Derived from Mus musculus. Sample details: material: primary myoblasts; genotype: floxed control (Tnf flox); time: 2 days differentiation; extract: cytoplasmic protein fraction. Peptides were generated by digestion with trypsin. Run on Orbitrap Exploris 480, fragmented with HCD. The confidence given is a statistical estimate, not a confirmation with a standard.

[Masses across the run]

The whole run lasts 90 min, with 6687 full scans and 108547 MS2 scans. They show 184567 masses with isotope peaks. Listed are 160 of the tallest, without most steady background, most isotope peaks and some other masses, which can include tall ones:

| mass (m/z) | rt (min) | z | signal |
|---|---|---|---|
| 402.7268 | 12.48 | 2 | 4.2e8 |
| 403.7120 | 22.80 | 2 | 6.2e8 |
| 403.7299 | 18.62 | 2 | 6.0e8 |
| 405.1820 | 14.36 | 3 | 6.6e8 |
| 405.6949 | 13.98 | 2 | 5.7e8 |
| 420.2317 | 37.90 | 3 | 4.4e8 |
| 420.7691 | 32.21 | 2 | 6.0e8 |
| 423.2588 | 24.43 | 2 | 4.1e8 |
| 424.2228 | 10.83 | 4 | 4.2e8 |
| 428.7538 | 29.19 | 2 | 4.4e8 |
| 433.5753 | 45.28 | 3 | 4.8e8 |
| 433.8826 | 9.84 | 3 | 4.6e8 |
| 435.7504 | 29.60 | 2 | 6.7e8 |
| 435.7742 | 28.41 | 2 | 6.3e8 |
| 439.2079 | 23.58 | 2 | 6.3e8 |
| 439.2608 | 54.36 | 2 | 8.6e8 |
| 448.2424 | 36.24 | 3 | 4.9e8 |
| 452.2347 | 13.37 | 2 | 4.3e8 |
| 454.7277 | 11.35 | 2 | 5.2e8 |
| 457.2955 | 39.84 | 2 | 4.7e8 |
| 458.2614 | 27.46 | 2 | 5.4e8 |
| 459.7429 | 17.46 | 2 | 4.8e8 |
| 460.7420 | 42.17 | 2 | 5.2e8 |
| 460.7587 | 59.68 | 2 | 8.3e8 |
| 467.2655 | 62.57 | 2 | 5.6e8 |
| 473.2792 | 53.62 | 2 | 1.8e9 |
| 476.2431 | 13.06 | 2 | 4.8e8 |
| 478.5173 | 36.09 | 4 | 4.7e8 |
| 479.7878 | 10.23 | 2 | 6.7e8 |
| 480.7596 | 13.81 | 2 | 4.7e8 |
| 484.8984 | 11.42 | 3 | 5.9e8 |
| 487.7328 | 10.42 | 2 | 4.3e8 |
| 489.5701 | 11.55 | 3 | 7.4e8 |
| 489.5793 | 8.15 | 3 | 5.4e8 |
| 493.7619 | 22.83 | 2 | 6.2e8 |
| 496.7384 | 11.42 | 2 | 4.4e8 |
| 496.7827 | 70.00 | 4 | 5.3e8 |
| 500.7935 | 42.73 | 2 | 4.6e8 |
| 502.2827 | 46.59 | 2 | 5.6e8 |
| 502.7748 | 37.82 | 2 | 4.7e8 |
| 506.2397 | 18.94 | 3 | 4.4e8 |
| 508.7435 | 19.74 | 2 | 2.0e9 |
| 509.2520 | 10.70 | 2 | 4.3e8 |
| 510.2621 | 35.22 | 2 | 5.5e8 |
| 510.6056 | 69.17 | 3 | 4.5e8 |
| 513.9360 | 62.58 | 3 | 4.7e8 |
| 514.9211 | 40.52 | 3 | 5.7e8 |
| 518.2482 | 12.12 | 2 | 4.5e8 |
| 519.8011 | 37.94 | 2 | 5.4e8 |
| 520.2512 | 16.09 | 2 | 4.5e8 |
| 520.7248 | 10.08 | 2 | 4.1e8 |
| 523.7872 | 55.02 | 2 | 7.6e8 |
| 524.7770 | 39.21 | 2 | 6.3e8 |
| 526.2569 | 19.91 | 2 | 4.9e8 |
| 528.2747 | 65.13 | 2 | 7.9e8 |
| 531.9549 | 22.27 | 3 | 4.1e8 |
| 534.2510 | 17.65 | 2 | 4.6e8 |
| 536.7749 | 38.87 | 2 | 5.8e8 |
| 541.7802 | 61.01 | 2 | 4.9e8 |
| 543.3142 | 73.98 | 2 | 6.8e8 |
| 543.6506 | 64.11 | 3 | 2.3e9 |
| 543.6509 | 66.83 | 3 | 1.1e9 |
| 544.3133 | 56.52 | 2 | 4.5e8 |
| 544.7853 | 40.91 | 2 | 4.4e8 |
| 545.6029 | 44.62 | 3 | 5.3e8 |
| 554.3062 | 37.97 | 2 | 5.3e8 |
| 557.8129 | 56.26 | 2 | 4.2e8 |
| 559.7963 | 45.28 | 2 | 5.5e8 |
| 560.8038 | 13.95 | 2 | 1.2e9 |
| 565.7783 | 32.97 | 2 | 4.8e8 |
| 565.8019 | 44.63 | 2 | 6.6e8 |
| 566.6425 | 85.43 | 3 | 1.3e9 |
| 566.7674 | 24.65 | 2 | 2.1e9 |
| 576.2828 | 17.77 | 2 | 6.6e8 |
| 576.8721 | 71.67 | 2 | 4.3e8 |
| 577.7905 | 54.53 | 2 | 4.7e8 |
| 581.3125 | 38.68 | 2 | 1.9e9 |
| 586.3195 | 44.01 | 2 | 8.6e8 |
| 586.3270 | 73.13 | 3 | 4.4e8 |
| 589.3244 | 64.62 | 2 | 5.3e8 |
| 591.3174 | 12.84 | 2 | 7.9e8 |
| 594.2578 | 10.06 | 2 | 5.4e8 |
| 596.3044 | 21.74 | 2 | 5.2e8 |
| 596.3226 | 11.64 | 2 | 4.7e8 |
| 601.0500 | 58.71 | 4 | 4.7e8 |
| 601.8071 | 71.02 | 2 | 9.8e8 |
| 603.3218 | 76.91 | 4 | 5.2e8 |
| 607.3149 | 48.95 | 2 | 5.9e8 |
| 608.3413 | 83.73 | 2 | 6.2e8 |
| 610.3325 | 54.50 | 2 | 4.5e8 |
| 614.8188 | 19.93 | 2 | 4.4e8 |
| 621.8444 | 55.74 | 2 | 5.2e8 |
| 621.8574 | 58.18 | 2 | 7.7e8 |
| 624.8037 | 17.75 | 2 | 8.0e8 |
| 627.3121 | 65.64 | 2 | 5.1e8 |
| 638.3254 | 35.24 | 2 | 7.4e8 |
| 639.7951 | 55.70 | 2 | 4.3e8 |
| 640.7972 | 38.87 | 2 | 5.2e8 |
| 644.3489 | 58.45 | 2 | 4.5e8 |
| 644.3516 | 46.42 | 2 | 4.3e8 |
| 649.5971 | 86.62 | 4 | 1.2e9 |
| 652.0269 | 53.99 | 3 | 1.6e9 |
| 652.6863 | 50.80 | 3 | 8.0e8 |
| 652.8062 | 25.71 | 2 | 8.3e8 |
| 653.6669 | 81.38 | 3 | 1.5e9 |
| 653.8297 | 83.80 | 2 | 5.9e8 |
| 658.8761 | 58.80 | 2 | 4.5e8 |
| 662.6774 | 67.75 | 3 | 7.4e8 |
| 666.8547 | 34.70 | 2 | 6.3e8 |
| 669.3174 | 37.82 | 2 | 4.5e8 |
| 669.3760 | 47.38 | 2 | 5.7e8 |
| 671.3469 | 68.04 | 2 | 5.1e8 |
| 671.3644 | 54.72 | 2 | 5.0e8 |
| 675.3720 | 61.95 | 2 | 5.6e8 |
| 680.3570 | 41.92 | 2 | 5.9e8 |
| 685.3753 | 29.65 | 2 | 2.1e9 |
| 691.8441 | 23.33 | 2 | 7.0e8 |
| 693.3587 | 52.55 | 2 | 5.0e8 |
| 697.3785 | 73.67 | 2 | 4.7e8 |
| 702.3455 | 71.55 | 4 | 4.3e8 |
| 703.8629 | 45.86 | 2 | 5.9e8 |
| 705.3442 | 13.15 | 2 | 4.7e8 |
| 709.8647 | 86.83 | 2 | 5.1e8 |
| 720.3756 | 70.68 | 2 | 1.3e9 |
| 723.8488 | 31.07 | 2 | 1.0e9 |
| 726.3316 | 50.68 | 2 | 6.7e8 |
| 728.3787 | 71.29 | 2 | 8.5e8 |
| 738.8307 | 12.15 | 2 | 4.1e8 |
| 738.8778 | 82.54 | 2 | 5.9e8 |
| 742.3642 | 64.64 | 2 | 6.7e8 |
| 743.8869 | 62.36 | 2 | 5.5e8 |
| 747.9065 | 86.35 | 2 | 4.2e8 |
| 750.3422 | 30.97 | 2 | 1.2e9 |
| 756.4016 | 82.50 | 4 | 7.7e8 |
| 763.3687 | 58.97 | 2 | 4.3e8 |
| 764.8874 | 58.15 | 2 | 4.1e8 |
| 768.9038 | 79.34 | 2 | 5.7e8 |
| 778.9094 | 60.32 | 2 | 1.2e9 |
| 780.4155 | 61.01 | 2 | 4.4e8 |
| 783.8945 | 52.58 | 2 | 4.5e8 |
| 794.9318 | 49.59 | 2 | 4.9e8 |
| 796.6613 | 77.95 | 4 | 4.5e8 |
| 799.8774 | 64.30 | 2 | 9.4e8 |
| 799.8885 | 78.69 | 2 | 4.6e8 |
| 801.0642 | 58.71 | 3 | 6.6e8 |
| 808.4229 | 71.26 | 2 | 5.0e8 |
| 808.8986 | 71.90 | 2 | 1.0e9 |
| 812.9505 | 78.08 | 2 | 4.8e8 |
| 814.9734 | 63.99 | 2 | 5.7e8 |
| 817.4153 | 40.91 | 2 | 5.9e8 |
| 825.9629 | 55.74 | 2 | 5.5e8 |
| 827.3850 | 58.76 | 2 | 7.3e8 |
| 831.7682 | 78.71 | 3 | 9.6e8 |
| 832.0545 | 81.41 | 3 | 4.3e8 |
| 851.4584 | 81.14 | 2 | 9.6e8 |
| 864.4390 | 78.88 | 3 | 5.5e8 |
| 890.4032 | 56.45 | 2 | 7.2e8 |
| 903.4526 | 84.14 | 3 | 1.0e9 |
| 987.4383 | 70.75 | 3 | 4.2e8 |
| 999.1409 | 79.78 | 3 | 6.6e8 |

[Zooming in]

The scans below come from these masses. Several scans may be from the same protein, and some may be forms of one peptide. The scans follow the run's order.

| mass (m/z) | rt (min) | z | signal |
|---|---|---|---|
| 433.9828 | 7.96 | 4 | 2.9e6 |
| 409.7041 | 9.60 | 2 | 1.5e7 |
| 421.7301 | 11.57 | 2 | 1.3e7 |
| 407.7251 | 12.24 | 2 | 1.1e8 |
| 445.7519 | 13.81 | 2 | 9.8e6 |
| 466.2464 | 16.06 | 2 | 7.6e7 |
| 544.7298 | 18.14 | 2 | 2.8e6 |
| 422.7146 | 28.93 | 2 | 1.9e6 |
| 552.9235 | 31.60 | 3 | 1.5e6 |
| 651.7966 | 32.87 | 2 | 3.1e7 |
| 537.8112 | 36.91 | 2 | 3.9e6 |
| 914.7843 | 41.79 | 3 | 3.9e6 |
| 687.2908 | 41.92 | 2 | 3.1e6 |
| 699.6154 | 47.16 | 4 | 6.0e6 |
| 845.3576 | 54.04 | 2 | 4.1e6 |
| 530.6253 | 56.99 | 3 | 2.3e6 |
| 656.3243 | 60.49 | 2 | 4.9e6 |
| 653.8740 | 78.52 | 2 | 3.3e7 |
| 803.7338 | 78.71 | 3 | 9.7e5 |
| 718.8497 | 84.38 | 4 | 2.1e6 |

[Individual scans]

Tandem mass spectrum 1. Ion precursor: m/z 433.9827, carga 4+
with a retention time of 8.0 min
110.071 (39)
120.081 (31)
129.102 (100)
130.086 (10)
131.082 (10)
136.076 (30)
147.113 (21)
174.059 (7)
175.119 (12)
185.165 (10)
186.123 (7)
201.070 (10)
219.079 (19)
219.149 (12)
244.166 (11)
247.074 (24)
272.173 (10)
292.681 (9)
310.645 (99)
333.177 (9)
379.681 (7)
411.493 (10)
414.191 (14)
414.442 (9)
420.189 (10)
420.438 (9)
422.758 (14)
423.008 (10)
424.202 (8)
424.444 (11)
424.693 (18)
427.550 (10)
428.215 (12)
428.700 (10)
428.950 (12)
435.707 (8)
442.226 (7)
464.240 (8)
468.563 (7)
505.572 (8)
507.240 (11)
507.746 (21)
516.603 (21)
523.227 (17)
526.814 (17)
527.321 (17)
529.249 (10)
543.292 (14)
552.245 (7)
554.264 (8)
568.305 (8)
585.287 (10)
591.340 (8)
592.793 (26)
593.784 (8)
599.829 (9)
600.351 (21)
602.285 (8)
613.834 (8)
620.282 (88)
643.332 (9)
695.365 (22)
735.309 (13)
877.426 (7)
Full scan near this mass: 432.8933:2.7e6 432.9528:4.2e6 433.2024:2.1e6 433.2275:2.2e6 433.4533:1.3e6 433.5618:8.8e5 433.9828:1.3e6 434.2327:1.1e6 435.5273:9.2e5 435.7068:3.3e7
Marked peaks: 175.119 is y1 +R, 292.681 is y5^2, 613.834 is y10^2, 695.365 is y11^2 +Y, 516.603 is y13^3 +SA, 186.123 is b2 +GK, 136.076 is imm(Y)
Sequence: GKSAYQDRDKPAQIR 90%
From: T-complex protein 1 subunit delta (Cct4, P80315)

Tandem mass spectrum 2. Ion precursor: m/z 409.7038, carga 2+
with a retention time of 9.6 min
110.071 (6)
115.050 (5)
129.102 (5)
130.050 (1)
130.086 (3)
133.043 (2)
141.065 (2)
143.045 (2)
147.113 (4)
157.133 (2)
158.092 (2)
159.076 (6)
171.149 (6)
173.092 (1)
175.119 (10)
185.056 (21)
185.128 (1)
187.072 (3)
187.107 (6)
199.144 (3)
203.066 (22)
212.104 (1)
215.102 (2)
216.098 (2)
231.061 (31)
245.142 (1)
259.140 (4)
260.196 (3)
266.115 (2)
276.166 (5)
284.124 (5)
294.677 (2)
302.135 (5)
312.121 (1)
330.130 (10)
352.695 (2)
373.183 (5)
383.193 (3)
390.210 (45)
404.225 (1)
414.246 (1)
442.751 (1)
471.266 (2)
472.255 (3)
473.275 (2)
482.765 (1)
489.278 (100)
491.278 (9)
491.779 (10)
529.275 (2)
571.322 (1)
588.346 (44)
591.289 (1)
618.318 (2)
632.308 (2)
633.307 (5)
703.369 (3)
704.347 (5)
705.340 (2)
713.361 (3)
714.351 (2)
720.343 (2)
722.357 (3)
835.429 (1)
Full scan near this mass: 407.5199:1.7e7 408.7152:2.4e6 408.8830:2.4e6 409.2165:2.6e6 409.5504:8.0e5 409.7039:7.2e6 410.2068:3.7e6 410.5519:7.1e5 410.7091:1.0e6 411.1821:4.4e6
Marked peaks: 175.119 is y1 +R, 276.166 is y2 +T, 390.210 is y3 +N, 489.278 is y4 +V, 245.142 is y4^2, 588.346 is y5 +V, 294.677 is y5^2, 703.369 is y6 +D, 231.061 is b2 +DD, 330.130 is b3 +V, 158.092 is y1-NH3, 259.140 is y2-NH3, 373.183 is y3-NH3, 471.266 is y4-H2O, 472.255 is y4-NH3, 571.322 is y5-NH3, 312.121 is b3-H2O, 203.066 is a2, 302.135 is a3, 171.149 is internal VV-CO, 187.107 is internal DV-CO, 199.144 is internal VV, 215.102 is internal DV, 216.098 is internal NT
Sequence: DDVVNTR 99%
From: T-complex protein 1 subunit delta (Cct4, P80315)

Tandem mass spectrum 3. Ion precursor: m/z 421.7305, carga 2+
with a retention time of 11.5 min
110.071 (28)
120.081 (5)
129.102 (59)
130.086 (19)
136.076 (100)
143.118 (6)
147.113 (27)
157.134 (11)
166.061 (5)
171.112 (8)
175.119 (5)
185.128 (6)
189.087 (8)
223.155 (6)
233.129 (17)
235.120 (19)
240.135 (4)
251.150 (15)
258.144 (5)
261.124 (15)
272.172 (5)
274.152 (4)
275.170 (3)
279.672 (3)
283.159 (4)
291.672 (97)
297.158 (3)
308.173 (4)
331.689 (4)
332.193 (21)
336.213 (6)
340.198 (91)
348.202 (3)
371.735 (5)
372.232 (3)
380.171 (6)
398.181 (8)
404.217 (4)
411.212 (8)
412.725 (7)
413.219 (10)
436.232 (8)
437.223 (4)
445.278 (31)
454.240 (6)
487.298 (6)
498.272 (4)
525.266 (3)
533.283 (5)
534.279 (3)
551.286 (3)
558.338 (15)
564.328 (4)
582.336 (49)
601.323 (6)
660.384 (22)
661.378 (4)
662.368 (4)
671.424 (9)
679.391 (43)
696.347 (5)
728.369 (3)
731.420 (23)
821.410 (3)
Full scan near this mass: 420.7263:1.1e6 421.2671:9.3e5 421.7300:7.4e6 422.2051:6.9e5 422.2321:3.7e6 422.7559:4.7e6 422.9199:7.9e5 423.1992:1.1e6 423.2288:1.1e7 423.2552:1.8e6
Marked peaks: 147.113 is y1 +K, 275.170 is y2 +Q, 332.193 is y3 +G, 445.278 is y4 +L, 582.336 is y5 +H, 291.672 is y5^2, 679.391 is y6 +P, 340.198 is y6^2, 261.124 is b2 +YP, 398.181 is b3 +H, 696.347 is b6 +LGQ, 129.102 is y1-H2O, 130.086 is y1-NH3, 258.144 is y2-NH3, 283.159 is y5-NH3^2, 662.368 is y6-NH3, 331.689 is y6-NH3^2, 380.171 is b3-H2O, 233.129 is a2, 412.725 is precursor-H2O^2, 413.219 is precursor-NH3^2, 143.118 is internal LG-CO, 171.112 is internal LG, 223.155 is internal HL-CO, 235.120 is internal PH, 251.150 is internal HL, 308.173 is internal HLG, 348.202 is internal PHL, 436.232 is internal HLGQ, 533.283 is internal PHLGQ, 110.071 is imm(H), 136.076 is imm(Y)
Sequence: YPHLGQK 99%
From: cAMP-regulated phosphoprotein 19 (Arpp19, P56212)

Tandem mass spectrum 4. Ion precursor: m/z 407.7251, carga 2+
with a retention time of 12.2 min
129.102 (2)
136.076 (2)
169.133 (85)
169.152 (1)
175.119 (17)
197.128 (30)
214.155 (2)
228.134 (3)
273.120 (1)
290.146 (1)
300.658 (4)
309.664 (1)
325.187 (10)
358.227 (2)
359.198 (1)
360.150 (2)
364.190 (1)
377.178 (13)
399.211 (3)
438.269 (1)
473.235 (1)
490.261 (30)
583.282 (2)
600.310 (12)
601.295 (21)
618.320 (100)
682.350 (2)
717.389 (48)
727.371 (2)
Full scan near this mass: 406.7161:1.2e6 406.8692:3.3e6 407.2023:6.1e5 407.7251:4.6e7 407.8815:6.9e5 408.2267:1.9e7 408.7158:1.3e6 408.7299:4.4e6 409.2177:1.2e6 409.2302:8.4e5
Marked peaks: 175.119 is y1 +R, 290.146 is y2 +D, 377.178 is y3 +S, 490.261 is y4 +L, 618.320 is y5 +Q, 309.664 is y5^2, 717.389 is y6 +V, 359.198 is y6^2, 197.128 is b2 +PV, 325.187 is b3 +Q, 438.269 is b4 +L, 273.120 is y2-NH3, 360.150 is y3-NH3, 473.235 is y4-NH3, 600.310 is y5-H2O, 601.295 is y5-NH3, 300.658 is y5-H2O^2, 169.133 is a2, 399.211 is precursor-NH3^2, 228.134 is internal VQ
Sequence: PVQLSDR 99%
From: T-complex protein 1 subunit delta (Cct4, P80315)

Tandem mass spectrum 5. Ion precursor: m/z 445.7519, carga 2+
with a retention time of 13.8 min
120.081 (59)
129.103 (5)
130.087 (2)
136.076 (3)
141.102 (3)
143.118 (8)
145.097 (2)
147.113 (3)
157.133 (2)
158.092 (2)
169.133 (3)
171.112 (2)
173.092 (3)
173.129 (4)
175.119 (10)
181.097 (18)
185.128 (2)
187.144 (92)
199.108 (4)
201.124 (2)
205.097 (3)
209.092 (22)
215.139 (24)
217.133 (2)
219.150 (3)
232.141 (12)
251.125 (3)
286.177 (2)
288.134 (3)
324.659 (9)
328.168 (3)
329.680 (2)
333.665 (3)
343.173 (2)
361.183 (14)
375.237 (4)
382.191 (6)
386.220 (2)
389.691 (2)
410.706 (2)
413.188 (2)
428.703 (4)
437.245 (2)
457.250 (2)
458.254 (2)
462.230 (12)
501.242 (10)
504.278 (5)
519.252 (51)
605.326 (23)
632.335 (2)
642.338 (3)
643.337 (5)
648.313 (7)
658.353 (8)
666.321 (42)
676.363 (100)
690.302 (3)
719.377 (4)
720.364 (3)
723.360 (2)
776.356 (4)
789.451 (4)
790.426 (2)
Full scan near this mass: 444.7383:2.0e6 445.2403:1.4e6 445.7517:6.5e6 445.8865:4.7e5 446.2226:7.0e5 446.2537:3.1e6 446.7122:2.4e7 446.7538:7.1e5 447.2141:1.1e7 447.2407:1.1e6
Marked peaks: 175.119 is y1 +R, 375.237 is y3 +TV, 504.278 is y4 +E, 605.326 is y5 +T, 676.363 is y6 +A, 789.451 is y7 +L, 215.139 is b2 +TL, 286.177 is b3 +A, 158.092 is y1-NH3, 658.353 is y6-H2O, 329.680 is y6-H2O^2, 386.220 is y7-H2O^2, 187.144 is a2, 145.097 is internal AT-CO, 157.133 is internal LA-CO, 173.092 is internal AT, 173.129 is internal TV-CO, 185.128 is internal LA, 201.124 is internal TV
Sequence: TLATETVR 99%
From: T-complex protein 1 subunit delta (Cct4, P80315)

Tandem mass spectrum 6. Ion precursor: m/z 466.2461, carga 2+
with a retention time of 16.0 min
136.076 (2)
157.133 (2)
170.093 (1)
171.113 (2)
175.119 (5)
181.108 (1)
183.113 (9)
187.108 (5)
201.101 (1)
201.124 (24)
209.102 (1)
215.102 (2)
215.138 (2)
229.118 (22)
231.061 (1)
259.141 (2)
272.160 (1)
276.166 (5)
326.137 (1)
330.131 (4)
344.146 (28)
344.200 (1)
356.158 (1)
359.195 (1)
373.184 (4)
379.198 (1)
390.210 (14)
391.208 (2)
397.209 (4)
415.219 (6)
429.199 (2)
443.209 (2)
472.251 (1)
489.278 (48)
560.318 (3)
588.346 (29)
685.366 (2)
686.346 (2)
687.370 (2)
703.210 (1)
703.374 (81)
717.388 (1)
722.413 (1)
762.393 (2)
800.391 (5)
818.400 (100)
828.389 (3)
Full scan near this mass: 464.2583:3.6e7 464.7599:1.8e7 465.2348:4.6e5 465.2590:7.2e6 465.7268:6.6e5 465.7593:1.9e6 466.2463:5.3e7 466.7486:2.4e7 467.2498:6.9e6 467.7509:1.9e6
Against scan 2, the neutral mass is about 113.08 Da heavier. Shared peaks include that scan's y1, y2, y3, y4, y5 and y6. Moved by the same mass: scan 2's b2 to 344.146 (b3 here), b3 to 443.209 (b4 here).
Marked peaks: 175.119 is y1 +R, 276.166 is y2 +T, 390.210 is y3 +N, 489.278 is y4 +V, 588.346 is y5 +V, 703.374 is y6 +D, 818.400 is y7 +D, 229.118 is b2 +ID, 344.146 is b3 +D, 443.209 is b4 +V, 259.141 is y2-NH3, 373.184 is y3-NH3, 472.251 is y4-NH3, 685.366 is y6-H2O, 686.346 is y6-NH3, 800.391 is y7-H2O, 326.137 is b3-H2O, 201.124 is a2, 415.219 is a4, 187.108 is internal DV-CO, 215.102 is internal DV, 231.061 is internal DD, 330.131 is internal DDV, 429.199 is internal DDVV
Sequence: IDDVVNTR 99%
From: T-complex protein 1 subunit delta (Cct4, P80315)

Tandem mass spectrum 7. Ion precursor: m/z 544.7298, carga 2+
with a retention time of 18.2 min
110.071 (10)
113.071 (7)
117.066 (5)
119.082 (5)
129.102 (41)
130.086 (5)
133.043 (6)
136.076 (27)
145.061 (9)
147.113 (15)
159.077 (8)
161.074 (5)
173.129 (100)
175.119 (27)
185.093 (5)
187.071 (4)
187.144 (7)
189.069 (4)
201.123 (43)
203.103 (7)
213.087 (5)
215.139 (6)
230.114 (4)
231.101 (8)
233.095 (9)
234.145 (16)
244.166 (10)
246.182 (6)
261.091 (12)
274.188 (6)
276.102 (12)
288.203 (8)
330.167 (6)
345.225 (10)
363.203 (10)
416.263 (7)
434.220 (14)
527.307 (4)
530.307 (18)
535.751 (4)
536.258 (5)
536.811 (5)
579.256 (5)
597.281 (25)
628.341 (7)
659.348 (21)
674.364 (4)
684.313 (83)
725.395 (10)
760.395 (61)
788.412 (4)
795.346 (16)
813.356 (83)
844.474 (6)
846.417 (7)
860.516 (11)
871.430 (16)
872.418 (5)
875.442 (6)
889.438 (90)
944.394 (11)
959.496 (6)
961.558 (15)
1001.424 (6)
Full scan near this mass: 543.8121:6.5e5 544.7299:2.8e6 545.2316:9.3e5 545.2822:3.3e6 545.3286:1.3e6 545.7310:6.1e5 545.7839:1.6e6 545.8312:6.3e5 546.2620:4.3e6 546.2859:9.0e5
Marked peaks: 175.119 is y1 +R, 274.188 is y2 +V, 434.220 is y3 +C[Carbamidomethyl], 597.281 is y4 +Y, 684.313 is y5 +S, 813.356 is y6 +E, 944.394 is y7 +M, 1001.424 is y8 +G, 145.061 is b2 +SG, 276.102 is b3 +M, 795.346 is y6-H2O, 117.066 is a2, 133.043 is imm(C(cam)), 136.076 is imm(Y)
Sequence: SGMESYC[Carbamidomethyl]VR 99%
From: T-complex protein 1 subunit delta (Cct4, P80315)

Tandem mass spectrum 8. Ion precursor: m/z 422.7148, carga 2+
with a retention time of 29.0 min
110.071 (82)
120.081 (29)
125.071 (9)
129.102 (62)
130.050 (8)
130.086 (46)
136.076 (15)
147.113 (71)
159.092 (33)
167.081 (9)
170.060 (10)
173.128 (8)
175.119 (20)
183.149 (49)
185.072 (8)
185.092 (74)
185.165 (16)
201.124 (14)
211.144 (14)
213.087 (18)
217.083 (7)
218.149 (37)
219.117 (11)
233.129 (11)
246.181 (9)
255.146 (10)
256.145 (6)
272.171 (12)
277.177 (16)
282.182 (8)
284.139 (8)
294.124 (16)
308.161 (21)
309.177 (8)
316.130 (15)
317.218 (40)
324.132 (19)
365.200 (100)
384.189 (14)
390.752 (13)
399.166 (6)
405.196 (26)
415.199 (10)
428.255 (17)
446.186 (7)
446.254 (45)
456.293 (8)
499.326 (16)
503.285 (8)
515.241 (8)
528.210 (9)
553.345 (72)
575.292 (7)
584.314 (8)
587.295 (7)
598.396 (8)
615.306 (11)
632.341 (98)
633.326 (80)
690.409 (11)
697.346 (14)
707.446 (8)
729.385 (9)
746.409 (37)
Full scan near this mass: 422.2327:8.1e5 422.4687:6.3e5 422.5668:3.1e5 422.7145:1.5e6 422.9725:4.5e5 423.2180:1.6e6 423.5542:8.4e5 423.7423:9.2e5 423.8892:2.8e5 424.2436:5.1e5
Marked peaks: 147.113 is y1 +K, 218.149 is y2 +A, 317.218 is y3 +V, 632.341 is y5 +WE, 729.385 is y6 +P, 365.200 is y6^2, 213.087 is b2 +DP, 399.166 is b3 +W, 528.210 is b4 +E, 129.102 is y1-H2O, 130.086 is y1-NH3, 201.124 is y2-NH3, 428.255 is y4-H2O, 308.161 is y5-NH3^2, 185.092 is a2, 256.145 is internal PW-CO, 284.139 is internal PW, 316.130 is internal WE, 415.199 is internal WEV, 159.092 is imm(W)
Sequence: DPWEVAK 99%
From: Uncharacterized protein CXorf38 homolog (Q8C5K5)

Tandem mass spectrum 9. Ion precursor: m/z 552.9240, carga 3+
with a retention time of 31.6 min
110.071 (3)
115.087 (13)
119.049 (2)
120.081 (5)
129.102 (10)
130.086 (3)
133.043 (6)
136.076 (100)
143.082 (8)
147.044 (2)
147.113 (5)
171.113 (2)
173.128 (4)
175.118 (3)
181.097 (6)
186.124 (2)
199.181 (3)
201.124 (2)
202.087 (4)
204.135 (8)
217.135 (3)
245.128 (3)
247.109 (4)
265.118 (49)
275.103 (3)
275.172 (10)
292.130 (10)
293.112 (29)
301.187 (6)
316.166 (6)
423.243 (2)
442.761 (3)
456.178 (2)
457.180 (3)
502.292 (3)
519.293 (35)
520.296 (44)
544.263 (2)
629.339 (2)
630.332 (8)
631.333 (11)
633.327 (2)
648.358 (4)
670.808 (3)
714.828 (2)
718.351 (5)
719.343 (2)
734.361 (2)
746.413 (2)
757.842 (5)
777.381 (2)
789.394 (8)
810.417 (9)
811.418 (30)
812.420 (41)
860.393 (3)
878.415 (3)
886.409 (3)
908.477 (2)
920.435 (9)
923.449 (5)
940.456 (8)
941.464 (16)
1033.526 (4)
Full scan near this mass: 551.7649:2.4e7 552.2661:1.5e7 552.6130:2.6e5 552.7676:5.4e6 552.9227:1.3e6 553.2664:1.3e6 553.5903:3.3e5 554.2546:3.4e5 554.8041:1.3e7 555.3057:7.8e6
Marked peaks: 147.113 is y1 +K, 204.135 is y2 +G, 301.187 is y3 +P, 718.351 is y6 +C[Carbamidomethyl]EK, 789.394 is y7 +A, 920.435 is y8 +M, 1033.526 is y9 +L, 670.808 is y11^2 +C[Carbamidomethyl]F, 757.842 is y13^2 +SS, 143.082 is b2 +AA, 129.102 is y1-H2O, 130.086 is y1-NH3, 186.124 is y2-H2O, 115.087 is a2, 120.081 is imm(F), 133.043 is imm(C(cam))
Sequence: AASSC[Carbamidomethyl]FLMAC[Carbamidomethyl]EKPGK 90%
From: Cytochrome c oxidase assembly factor 7 (Coa7, Q921H9)
Probable second peptide in the scan: YEYQPFAGK (2+), giving 275.172 is y3, 293.112 is b2, 456.178 is b3, 519.293 is y5, 810.417 is y7

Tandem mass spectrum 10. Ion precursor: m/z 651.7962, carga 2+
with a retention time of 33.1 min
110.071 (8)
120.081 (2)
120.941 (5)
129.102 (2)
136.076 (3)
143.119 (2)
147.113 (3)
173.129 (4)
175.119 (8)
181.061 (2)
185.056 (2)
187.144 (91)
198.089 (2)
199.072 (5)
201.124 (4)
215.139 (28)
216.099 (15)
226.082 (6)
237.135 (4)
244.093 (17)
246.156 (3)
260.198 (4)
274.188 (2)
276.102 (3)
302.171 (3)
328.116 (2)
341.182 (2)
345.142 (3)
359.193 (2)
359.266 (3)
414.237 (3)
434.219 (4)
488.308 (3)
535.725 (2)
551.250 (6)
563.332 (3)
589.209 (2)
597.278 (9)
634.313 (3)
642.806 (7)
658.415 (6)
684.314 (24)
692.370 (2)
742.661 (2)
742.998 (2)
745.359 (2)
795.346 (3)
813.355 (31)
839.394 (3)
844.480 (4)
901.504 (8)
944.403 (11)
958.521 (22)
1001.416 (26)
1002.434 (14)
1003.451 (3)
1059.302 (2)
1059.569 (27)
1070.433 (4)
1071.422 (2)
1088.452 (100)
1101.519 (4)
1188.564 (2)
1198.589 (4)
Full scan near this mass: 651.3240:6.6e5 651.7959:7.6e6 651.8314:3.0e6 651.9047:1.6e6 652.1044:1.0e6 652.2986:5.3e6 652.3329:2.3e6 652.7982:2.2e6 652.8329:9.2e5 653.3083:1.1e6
Relative to scan 7, the neutral mass is about 214.13 Da heavier. Shared peaks include that scan's y1, y2, y3, y4, y5, y6, y7 and y8. Moved by the same mass: scan 7's b2 to 359.193 (b4 here).
Marked peaks: 175.119 is y1 +R, 274.188 is y2 +V, 434.219 is y3 +C[Carbamidomethyl], 597.278 is y4 +Y, 684.314 is y5 +S, 813.355 is y6 +E, 944.403 is y7 +M, 1001.416 is y8 +G, 1088.452 is y9 +S, 215.139 is b2 +TL, 302.171 is b3 +S, 359.193 is b4 +G, 795.346 is y6-H2O, 1070.433 is y9-H2O, 1071.422 is y9-NH3, 535.725 is y9-H2O^2, 341.182 is b4-H2O, 187.144 is a2, 173.129 is internal LS-CO, 201.124 is internal LS, 276.102 is internal SGM, 136.076 is imm(Y)
Sequence: TLSGMESYC[Carbamidomethyl]VR 99%
From: T-complex protein 1 subunit delta (Cct4, P80315)

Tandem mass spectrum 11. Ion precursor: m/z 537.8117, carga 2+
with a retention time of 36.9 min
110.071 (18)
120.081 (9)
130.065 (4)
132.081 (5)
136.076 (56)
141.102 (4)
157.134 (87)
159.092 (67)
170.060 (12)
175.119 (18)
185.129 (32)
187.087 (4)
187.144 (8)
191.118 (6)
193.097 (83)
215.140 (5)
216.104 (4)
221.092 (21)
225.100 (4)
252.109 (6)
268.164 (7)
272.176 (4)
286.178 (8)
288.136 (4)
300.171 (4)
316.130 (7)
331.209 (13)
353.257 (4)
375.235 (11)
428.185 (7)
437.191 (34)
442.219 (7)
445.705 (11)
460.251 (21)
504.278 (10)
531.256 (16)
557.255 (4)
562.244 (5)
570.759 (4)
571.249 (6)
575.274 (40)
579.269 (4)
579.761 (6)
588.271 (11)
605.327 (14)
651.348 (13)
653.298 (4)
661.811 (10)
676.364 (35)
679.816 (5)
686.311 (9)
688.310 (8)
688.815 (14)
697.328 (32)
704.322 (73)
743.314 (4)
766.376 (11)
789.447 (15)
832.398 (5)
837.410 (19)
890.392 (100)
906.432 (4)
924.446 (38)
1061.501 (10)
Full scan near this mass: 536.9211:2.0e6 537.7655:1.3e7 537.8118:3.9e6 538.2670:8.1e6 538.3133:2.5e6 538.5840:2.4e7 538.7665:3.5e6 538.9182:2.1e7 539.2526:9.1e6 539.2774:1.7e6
Against scan 5, this peptide measures about 184.12 Da heavier. Recurring here: scan 5's y1, y3, y4, y5, y6 and y7.
Marked peaks: 175.119 is y1 +R, 375.235 is y3 +TV, 504.278 is y4 +E, 605.327 is y5 +T, 676.364 is y6 +A, 789.447 is y7 +L, 185.129 is b2 +AL, 286.178 is b3 +T, 268.164 is b3-H2O, 157.134 is a2
Sequence: ALTLATETVR 99%
From: T-complex protein 1 subunit delta (Cct4, P80315)

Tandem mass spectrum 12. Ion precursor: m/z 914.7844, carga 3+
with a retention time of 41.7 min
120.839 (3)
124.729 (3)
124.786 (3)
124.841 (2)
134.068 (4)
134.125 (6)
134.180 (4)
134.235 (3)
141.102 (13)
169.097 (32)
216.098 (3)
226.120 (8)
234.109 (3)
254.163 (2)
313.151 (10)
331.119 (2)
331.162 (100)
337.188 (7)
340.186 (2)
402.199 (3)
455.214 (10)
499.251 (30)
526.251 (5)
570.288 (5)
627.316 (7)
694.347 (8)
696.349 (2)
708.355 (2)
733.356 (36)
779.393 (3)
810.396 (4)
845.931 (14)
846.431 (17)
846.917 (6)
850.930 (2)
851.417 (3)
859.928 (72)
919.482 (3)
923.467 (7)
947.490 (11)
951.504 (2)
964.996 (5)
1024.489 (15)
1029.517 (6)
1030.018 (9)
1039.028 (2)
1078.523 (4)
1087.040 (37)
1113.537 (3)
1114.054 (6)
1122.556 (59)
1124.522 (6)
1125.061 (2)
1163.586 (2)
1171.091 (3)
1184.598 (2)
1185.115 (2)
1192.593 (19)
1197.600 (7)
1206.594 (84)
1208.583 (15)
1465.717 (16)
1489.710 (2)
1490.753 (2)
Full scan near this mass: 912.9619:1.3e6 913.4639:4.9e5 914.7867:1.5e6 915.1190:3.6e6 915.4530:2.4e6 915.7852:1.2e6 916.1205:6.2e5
Marked peaks: 234.109 is y3 +AGS, 331.162 is y4 +P, 402.199 is y5 +A, 499.251 is y6 +P, 570.288 is y7 +A, 1024.489 is y11, 1489.710 is y16, 254.163 is b2 +RP, 923.467 is b9, 627.316 is b12^2 +SSR, 1465.717 is b14 +PD, 733.356 is b14^2, 810.396 is b16^2 +PG, 859.928 is b17^2 +V, 964.996 is b19^2 +PL, 1029.517 is b20^2 +E, 1087.040 is b21^2 +D, 1122.556 is b22^2 +A, 1206.594 is b24^2 +PA, 216.098 is y3-H2O, 313.151 is y4-H2O, 694.347 is b7-NH3, 850.930 is b17-H2O^2, 851.417 is b17-NH3^2, 1078.523 is b21-NH3^2, 1113.537 is b22-H2O^2, 1197.600 is b24-H2O^2, 141.102 is internal AP-CO, 169.097 is internal AP, 226.120 is internal PAG, 337.188 is internal APAP, 340.186 is internal PLE, 455.214 is internal PLED, 526.251 is internal PLEDA, 1030.018 is b20^2 M+1
Sequence: RPTAPSTPDSSRPDPGVPLEDAPAPAGS 90%
From: Membralin (Tmem259, Q8CIV2)

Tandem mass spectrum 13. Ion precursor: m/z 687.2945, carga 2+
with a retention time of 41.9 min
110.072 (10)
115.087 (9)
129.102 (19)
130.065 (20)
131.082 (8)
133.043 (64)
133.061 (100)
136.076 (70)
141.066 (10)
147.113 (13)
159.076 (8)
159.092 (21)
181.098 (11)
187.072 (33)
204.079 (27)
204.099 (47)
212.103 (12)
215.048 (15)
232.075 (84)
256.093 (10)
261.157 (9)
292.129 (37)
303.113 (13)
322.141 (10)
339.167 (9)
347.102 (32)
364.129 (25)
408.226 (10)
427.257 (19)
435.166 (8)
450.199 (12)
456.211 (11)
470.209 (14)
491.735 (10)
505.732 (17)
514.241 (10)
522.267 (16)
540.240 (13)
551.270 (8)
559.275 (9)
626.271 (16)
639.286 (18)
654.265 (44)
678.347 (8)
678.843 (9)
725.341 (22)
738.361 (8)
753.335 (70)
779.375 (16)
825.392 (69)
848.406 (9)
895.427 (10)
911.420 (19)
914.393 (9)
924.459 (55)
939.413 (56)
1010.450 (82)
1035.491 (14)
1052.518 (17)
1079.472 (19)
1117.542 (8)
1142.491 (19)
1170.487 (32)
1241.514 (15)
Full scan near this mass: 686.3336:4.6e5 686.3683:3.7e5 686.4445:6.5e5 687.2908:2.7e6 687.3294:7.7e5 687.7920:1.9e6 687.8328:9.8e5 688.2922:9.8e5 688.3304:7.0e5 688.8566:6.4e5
Marked peaks: 133.061 is y1 +N, 204.099 is y2 +A, 364.129 is y3 +C[Carbamidomethyl], 435.166 is y4 +A, 914.393 is y8, 514.241 is y9^2 +L, 232.075 is b2 +AC[Carbamidomethyl], 347.102 is b3 +D, 654.265 is b6 +LGH, 753.335 is b7 +V, 939.413 is b8 +W, 470.209 is b8^2, 1010.450 is b9 +A, 505.732 is b9^2, 1170.487 is b10 +C[Carbamidomethyl], 1241.514 is b11 +A, 187.072 is y2-NH3, 204.079 is a2, 626.271 is a6, 725.341 is a7, 911.420 is a8, 1142.491 is a10, 303.113 is internal AC[Carbamidomethyl]A, 110.072 is imm(H), 133.043 is imm(C(cam)), 159.092 is imm(W)
Sequence: AC[Carbamidomethyl]DLGHVWAC[Carbamidomethyl]AN 99%
From: Cytochrome c oxidase assembly factor 7 (Coa7, Q921H9)

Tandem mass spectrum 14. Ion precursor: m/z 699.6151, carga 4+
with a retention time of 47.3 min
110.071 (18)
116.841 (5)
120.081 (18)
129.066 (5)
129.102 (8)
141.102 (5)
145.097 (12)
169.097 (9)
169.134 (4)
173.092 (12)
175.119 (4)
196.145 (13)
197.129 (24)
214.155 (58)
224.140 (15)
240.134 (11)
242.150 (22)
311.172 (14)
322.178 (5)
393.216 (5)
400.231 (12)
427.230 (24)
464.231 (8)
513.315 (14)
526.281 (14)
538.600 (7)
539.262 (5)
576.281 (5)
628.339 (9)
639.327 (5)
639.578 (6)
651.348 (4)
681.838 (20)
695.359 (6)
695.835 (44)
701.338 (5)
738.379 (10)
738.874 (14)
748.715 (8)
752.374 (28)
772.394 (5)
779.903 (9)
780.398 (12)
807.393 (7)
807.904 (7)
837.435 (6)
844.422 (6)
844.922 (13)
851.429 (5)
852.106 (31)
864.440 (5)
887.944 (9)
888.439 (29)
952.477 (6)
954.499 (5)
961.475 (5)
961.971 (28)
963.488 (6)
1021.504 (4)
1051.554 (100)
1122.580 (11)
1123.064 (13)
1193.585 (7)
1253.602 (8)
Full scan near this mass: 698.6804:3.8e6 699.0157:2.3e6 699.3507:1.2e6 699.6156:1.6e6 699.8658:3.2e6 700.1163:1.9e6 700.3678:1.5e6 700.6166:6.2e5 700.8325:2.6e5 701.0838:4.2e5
Marked peaks: 175.119 is y1 +R, 400.231 is y3 +PQ, 513.315 is y4 +L, 628.339 is y5 +D, 427.230 is y7^2 +PQ, 954.499 is y8 +T, 1051.554 is y9 +P, 526.281 is y9^2, 651.348 is y11^2 +HI, 837.435 is y15^2, 952.477 is y17^2 +TE, 748.715 is y20^3 +PDK, 772.394 is y21^3 +A, 852.106 is y24^3 +PAA, 639.327 is y24^4, 242.150 is b2 +QL, 1122.580 is b11, 224.140 is b2-H2O, 322.178 is b3-NH3, 393.216 is b4-NH3, 738.874 is b15-H2O^2, 807.393 is b16-H2O^2, 864.440 is b17-NH3^2, 963.488 is b19-NH3^2, 214.155 is a2, 695.359 is precursor-NH3^4, 141.102 is internal PA-CO, 169.097 is internal PA, 240.134 is internal PAA, 311.172 is internal PAAA, 110.071 is imm(H), 639.578 is y24^4 M+1
Sequence: QLPAAAPDKTEVTGDHIPTPQDLPQR 99%
From: cAMP-regulated phosphoprotein 19 (Arpp19, P56212)

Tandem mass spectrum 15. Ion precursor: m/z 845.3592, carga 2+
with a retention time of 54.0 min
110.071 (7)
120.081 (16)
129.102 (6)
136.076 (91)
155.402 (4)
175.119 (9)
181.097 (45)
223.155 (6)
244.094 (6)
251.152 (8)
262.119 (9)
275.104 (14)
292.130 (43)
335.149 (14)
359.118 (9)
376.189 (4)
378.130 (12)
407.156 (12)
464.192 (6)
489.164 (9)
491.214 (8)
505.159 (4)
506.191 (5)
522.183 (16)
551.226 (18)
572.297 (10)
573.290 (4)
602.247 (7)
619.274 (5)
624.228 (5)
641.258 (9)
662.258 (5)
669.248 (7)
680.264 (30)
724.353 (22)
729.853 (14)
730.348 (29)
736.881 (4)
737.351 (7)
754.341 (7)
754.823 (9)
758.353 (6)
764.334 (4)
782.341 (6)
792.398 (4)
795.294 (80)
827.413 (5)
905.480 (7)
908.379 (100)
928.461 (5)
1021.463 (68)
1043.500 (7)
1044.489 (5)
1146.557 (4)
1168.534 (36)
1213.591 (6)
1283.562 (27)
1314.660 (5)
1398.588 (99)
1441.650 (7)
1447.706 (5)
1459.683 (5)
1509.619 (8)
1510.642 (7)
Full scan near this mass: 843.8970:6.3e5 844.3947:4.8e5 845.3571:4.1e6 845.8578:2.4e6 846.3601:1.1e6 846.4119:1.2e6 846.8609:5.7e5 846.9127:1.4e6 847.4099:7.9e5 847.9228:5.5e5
Marked peaks: 175.119 is y1 +R, 335.149 is y2 +C[Carbamidomethyl], 464.192 is y3 +E, 551.226 is y4 +S, 680.264 is y5 +E, 795.294 is y6 +D, 908.379 is y7 +L, 1021.463 is y8 +L, 1168.534 is y9 +F, 1283.562 is y10 +D, 1398.588 is y11 +D, 292.130 is b2 +YQ, 407.156 is b3 +D, 522.183 is b4 +D, 669.248 is b5 +F, 782.341 is b6 +L, 662.258 is y5-H2O, 1509.619 is y12-NH3, 754.823 is y12-H2O^2, 275.104 is b2-NH3, 505.159 is b4-NH3, 764.334 is b6-H2O, 641.258 is a5, 754.341 is a6, 244.094 is internal QD, 359.118 is internal QDD, 376.189 is internal DFL, 378.130 is internal DDF, 491.214 is internal DDFL, 506.191 is internal QDDF, 120.081 is imm(F), 136.076 is imm(Y)
Sequence: YQDDFLLDESEC[Carbamidomethyl]R 99%
From: Serine/threonine-protein kinase DCLK1 (Dclk1, Q9JLM8)

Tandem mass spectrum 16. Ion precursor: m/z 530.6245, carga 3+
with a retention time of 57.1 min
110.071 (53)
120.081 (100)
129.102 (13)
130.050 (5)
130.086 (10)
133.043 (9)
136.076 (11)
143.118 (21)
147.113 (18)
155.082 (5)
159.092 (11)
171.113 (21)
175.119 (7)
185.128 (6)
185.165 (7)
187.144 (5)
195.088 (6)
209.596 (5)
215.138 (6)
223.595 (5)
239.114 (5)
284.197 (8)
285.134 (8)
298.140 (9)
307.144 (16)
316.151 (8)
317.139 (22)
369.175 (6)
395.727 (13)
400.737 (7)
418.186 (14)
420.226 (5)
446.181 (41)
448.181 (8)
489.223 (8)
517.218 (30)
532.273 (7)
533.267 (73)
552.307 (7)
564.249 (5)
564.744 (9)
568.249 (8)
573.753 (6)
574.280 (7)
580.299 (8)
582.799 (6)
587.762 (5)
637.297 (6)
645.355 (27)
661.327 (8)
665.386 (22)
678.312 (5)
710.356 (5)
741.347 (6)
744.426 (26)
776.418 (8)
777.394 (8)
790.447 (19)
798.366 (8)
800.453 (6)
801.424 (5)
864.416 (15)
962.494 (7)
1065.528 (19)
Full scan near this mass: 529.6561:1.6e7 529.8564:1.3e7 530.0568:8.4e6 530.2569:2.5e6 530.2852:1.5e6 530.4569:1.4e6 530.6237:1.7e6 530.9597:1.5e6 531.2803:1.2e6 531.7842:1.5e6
Marked peaks: 175.119 is y1 +R, 741.347 is y6, 798.366 is y7 +G, 1065.528 is y10 +PGL, 533.267 is y10^2, 582.799 is y11^2 +V, 171.113 is b2 +GL, 284.197 is b3 +L, 418.186 is y3-H2O, 209.596 is y3-H2O^2, 489.223 is y4-H2O, 143.118 is a2, 110.071 is imm(H), 133.043 is imm(C(cam))
Sequence: GLLAAVPGLGPHATC[Carbamidomethyl]R 90%
From: Uncharacterized protein CXorf38 homolog (Q8C5K5)
Probable second peptide in the scan: RC[Carbamidomethyl]EAFGWHTIIVDGHSVEELC[Carbamidomethyl]K (5+), giving 147.113 is y1, 307.144 is y2, 317.139 is b2, 420.226 is y3, 446.181 is b3, 517.218 is b4, 678.312 is y5, 864.416 is y7

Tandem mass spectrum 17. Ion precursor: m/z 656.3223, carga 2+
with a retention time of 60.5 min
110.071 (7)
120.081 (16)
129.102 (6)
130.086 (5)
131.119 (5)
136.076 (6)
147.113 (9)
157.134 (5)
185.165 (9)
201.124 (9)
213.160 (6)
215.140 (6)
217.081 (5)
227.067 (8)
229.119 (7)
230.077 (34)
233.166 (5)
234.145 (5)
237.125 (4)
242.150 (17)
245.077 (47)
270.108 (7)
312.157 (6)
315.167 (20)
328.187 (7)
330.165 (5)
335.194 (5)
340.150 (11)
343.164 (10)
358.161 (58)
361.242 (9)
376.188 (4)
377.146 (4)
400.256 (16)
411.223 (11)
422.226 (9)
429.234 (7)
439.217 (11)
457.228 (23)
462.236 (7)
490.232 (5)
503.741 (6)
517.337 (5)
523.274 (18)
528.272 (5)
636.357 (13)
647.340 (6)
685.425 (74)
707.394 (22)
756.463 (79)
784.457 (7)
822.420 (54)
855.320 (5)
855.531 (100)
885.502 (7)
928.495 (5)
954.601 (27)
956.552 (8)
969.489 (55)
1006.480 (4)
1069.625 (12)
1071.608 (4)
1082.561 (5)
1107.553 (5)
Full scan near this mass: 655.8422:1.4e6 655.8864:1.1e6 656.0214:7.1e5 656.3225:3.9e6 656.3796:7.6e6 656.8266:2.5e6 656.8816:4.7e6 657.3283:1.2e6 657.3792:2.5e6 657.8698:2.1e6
Marked peaks: 147.113 is y1 +K, 234.145 is y2 +S, 335.194 is y3 +T, 422.226 is y4 +S, 523.274 is y5 +T, 636.357 is y6 +I, 707.394 is y7 +A, 822.420 is y8 +D, 969.489 is y9 +F, 230.077 is b3 +GGD, 343.164 is b4 +L, 490.232 is b5 +F, 129.102 is y1-H2O, 130.086 is y1-NH3, 315.167 is a4, 462.236 is a5, 376.188 is internal DLF, 120.081 is imm(F)
Sequence: GGDLFDAITSTSK 80% or GGDLFDAITSSTK 10%
More than one peptide fits the precursor and some of the fragments.
From: Serine/threonine-protein kinase DCLK1 (Dclk1, Q9JLM8), if the peptide is right

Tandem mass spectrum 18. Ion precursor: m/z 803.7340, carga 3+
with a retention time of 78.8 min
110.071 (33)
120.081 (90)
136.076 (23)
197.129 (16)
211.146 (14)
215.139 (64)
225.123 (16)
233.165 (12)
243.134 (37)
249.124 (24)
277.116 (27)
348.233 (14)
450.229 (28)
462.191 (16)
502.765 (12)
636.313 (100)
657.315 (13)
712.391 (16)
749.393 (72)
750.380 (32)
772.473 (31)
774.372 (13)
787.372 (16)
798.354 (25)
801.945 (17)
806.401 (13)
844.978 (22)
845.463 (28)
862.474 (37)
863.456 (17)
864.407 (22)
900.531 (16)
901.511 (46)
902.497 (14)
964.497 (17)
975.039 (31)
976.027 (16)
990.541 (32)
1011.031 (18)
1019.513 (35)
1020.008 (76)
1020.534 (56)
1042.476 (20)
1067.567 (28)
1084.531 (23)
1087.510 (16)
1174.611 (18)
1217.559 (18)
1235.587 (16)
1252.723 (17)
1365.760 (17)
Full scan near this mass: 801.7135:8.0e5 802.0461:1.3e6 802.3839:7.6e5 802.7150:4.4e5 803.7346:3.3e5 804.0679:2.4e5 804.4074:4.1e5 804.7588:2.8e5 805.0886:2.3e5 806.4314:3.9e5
Marked peaks: 450.229 is y4, 636.313 is y5 +W, 749.393 is y6 +I, 862.474 is y7 +L, 990.541 is y8 +Q, 1174.611 is y10 +PS, 806.401 is y14^2, 1019.513 is y18^2, 243.134 is b2 +EL, 1235.587 is b11, 774.372 is b14^2 +PSQ, 845.463 is y7-NH3, 225.123 is b2-H2O, 1217.559 is b11-H2O, 215.139 is a2, 110.071 is imm(H), 1020.008 is y18^2 M+1
Sequence: ELEPLLCHADNPSQLIWTSSR 90%
From: 3-keto-steroid reductase/17-beta-hydroxysteroid dehydrogenase 7 (Hsd17b7, O88736)

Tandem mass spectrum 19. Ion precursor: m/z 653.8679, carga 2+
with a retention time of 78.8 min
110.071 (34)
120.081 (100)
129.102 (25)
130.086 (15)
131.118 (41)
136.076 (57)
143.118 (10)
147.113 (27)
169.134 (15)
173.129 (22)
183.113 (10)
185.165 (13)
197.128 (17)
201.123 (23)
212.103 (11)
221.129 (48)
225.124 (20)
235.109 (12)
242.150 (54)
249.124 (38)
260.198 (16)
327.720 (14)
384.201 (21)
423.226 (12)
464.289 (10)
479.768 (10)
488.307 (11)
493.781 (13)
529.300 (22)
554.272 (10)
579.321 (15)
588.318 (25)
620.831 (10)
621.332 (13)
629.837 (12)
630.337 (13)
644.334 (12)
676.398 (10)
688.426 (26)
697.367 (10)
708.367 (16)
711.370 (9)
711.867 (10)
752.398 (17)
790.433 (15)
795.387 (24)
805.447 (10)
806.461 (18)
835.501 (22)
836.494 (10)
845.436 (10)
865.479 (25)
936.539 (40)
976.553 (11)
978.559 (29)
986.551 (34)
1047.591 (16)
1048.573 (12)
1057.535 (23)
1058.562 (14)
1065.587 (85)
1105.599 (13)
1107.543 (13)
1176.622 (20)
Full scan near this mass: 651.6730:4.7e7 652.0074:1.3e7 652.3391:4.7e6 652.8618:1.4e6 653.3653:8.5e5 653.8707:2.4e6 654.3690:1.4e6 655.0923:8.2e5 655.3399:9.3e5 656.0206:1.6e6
Marked peaks: 147.113 is y1 +K, 260.198 is y2 +L, 488.307 is y4 +DL, 688.426 is y6 +SL, 835.501 is y7 +F, 936.539 is y8 +T, 1065.587 is y9 +E, 242.150 is b2 +LQ, 129.102 is y1-H2O, 130.086 is y1-NH3, 1047.591 is y9-H2O, 1048.573 is y9-NH3, 1176.622 is y10-NH3, 588.318 is y10-H2O^2, 225.124 is b2-NH3, 120.081 is imm(F)
Sequence: LQETFSLDLLK 99%
From: Large ribosomal subunit protein mL44 (Mrpl44, Q9CY73)

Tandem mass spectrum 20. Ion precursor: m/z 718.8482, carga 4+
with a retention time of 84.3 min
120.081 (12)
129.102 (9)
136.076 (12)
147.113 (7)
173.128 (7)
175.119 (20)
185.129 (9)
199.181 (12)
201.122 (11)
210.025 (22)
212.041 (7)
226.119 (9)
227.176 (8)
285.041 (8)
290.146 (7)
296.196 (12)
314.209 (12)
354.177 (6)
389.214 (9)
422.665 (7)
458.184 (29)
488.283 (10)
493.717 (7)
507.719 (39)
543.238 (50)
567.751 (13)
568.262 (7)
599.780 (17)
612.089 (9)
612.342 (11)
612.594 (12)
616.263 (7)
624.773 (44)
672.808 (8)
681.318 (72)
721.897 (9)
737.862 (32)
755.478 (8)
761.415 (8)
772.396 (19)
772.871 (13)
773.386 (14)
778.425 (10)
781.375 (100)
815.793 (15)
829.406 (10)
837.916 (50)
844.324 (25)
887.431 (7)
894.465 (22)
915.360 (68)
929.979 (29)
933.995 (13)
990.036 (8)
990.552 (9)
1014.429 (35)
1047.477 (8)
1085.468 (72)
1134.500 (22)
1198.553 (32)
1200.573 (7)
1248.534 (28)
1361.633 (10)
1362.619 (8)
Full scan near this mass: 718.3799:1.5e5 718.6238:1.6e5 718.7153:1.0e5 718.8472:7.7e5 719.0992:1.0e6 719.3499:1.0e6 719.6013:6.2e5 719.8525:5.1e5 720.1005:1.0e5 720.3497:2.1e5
Marked peaks: 175.119 is y1 +R, 290.146 is y2 +D, 389.214 is y3 +V, 488.283 is y4 +V, 887.431 is y7 +DHF, 1047.477 is y8 +C[Carbamidomethyl], 1134.500 is y9 +S, 567.751 is y9^2, 1248.534 is y10 +N, 624.773 is y10^2, 1361.633 is y11 +I, 681.318 is y11^2, 737.862 is y12^2 +L, 781.375 is y13^2 +S, 837.916 is y14^2 +L, 894.465 is y15^2 +L, 929.979 is y16^2 +A, 844.324 is b7, 422.665 is b7^2, 915.360 is b8 +A, 458.184 is b8^2, 1014.429 is b9 +V, 507.719 is b9^2, 1085.468 is b10 +A, 543.238 is b10^2, 1198.553 is b11 +L, 599.780 is b11^2, 616.263 is y10-NH3^2, 672.808 is y11-NH3^2, 829.406 is y14-NH3^2, 173.128 is internal LS-CO, 185.129 is internal AL, 199.181 is internal LL-CO, 201.122 is internal LS, 227.176 is internal LL, 296.196 is internal LLS-H2O, 314.209 is internal LLS, 120.081 is imm(F)
Sequence: RGPEEC[Carbamidomethyl]DAVALLSLINSC[Carbamidomethyl]DHFVVDR 99%
From: Uncharacterized protein CXorf38 homolog (Q8C5K5)

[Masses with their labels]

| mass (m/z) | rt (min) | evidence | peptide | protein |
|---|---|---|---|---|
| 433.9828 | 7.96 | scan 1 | GKSAYQDRDKPAQIR | Cct4 |
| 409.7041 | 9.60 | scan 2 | DDVVNTR | Cct4 |
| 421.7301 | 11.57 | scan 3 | YPHLGQK | Arpp19 |
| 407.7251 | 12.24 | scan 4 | PVQLSDR | Cct4 |
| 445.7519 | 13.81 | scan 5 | TLATETVR | Cct4 |
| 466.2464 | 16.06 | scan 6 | IDDVVNTR | Cct4 |
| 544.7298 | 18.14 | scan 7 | SGMESYC[Carbamidomethyl]VR | Cct4 |
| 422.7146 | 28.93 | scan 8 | DPWEVAK | Uncharacterized protein CXorf38 homolog (Q8C5K5) |
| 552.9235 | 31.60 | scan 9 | AASSC[Carbamidomethyl]FLMAC[Carbamidomethyl]EKPGK | Coa7 |
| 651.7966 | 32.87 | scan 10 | TLSGMESYC[Carbamidomethyl]VR | Cct4 |
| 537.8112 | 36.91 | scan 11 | ALTLATETVR | Cct4 |
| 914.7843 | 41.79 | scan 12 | RPTAPSTPDSSRPDPGVPLEDAPAPAGS | Tmem259 |
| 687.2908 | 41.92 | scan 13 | AC[Carbamidomethyl]DLGHVWAC[Carbamidomethyl]AN | Coa7 |
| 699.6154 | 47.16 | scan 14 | QLPAAAPDKTEVTGDHIPTPQDLPQR | Arpp19 |
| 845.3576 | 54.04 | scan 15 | YQDDFLLDESEC[Carbamidomethyl]R | Dclk1 |
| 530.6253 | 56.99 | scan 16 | GLLAAVPGLGPHATC[Carbamidomethyl]R | Uncharacterized protein CXorf38 homolog (Q8C5K5) |
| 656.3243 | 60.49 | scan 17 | GGDLFDAITSTSK (uncertain) | Dclk1, if the peptide is right |
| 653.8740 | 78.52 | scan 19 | LQETFSLDLLK | Mrpl44 |
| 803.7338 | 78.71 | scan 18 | ELEPLLCHADNPSQLIWTSSR | Hsd17b7 |
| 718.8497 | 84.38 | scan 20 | RGPEEC[Carbamidomethyl]DAVALLSLINSC[Carbamidomethyl]DHFVVDR | Uncharacterized protein CXorf38 homolog (Q8C5K5) |

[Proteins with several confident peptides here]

- Scans 1, 2, 4, 5, 6, 7, 10 and 11: 8 peptides of T-complex protein 1 subunit delta (Cct4, P80315). These scans cover residues 20-34, 154-160, 442-452, 518-527 and 532-539 of its 539 residues.
- Scans 3 and 14: 2 peptides of cAMP-regulated phosphoprotein 19 (Arpp19, P56212). These scans cover residues 36-42 and 76-101 of its 112 residues.
- Scans 8, 16 and 20: 3 peptides of Uncharacterized protein CXorf38 homolog (Q8C5K5). These scans cover residues 46-61, 111-117 and 128-152 of its 320 residues.
- Scans 9 and 13: 2 peptides of Cytochrome c oxidase assembly factor 7 (Coa7, Q921H9). These scans cover residues 91-105 and 178-189 of its 231 residues.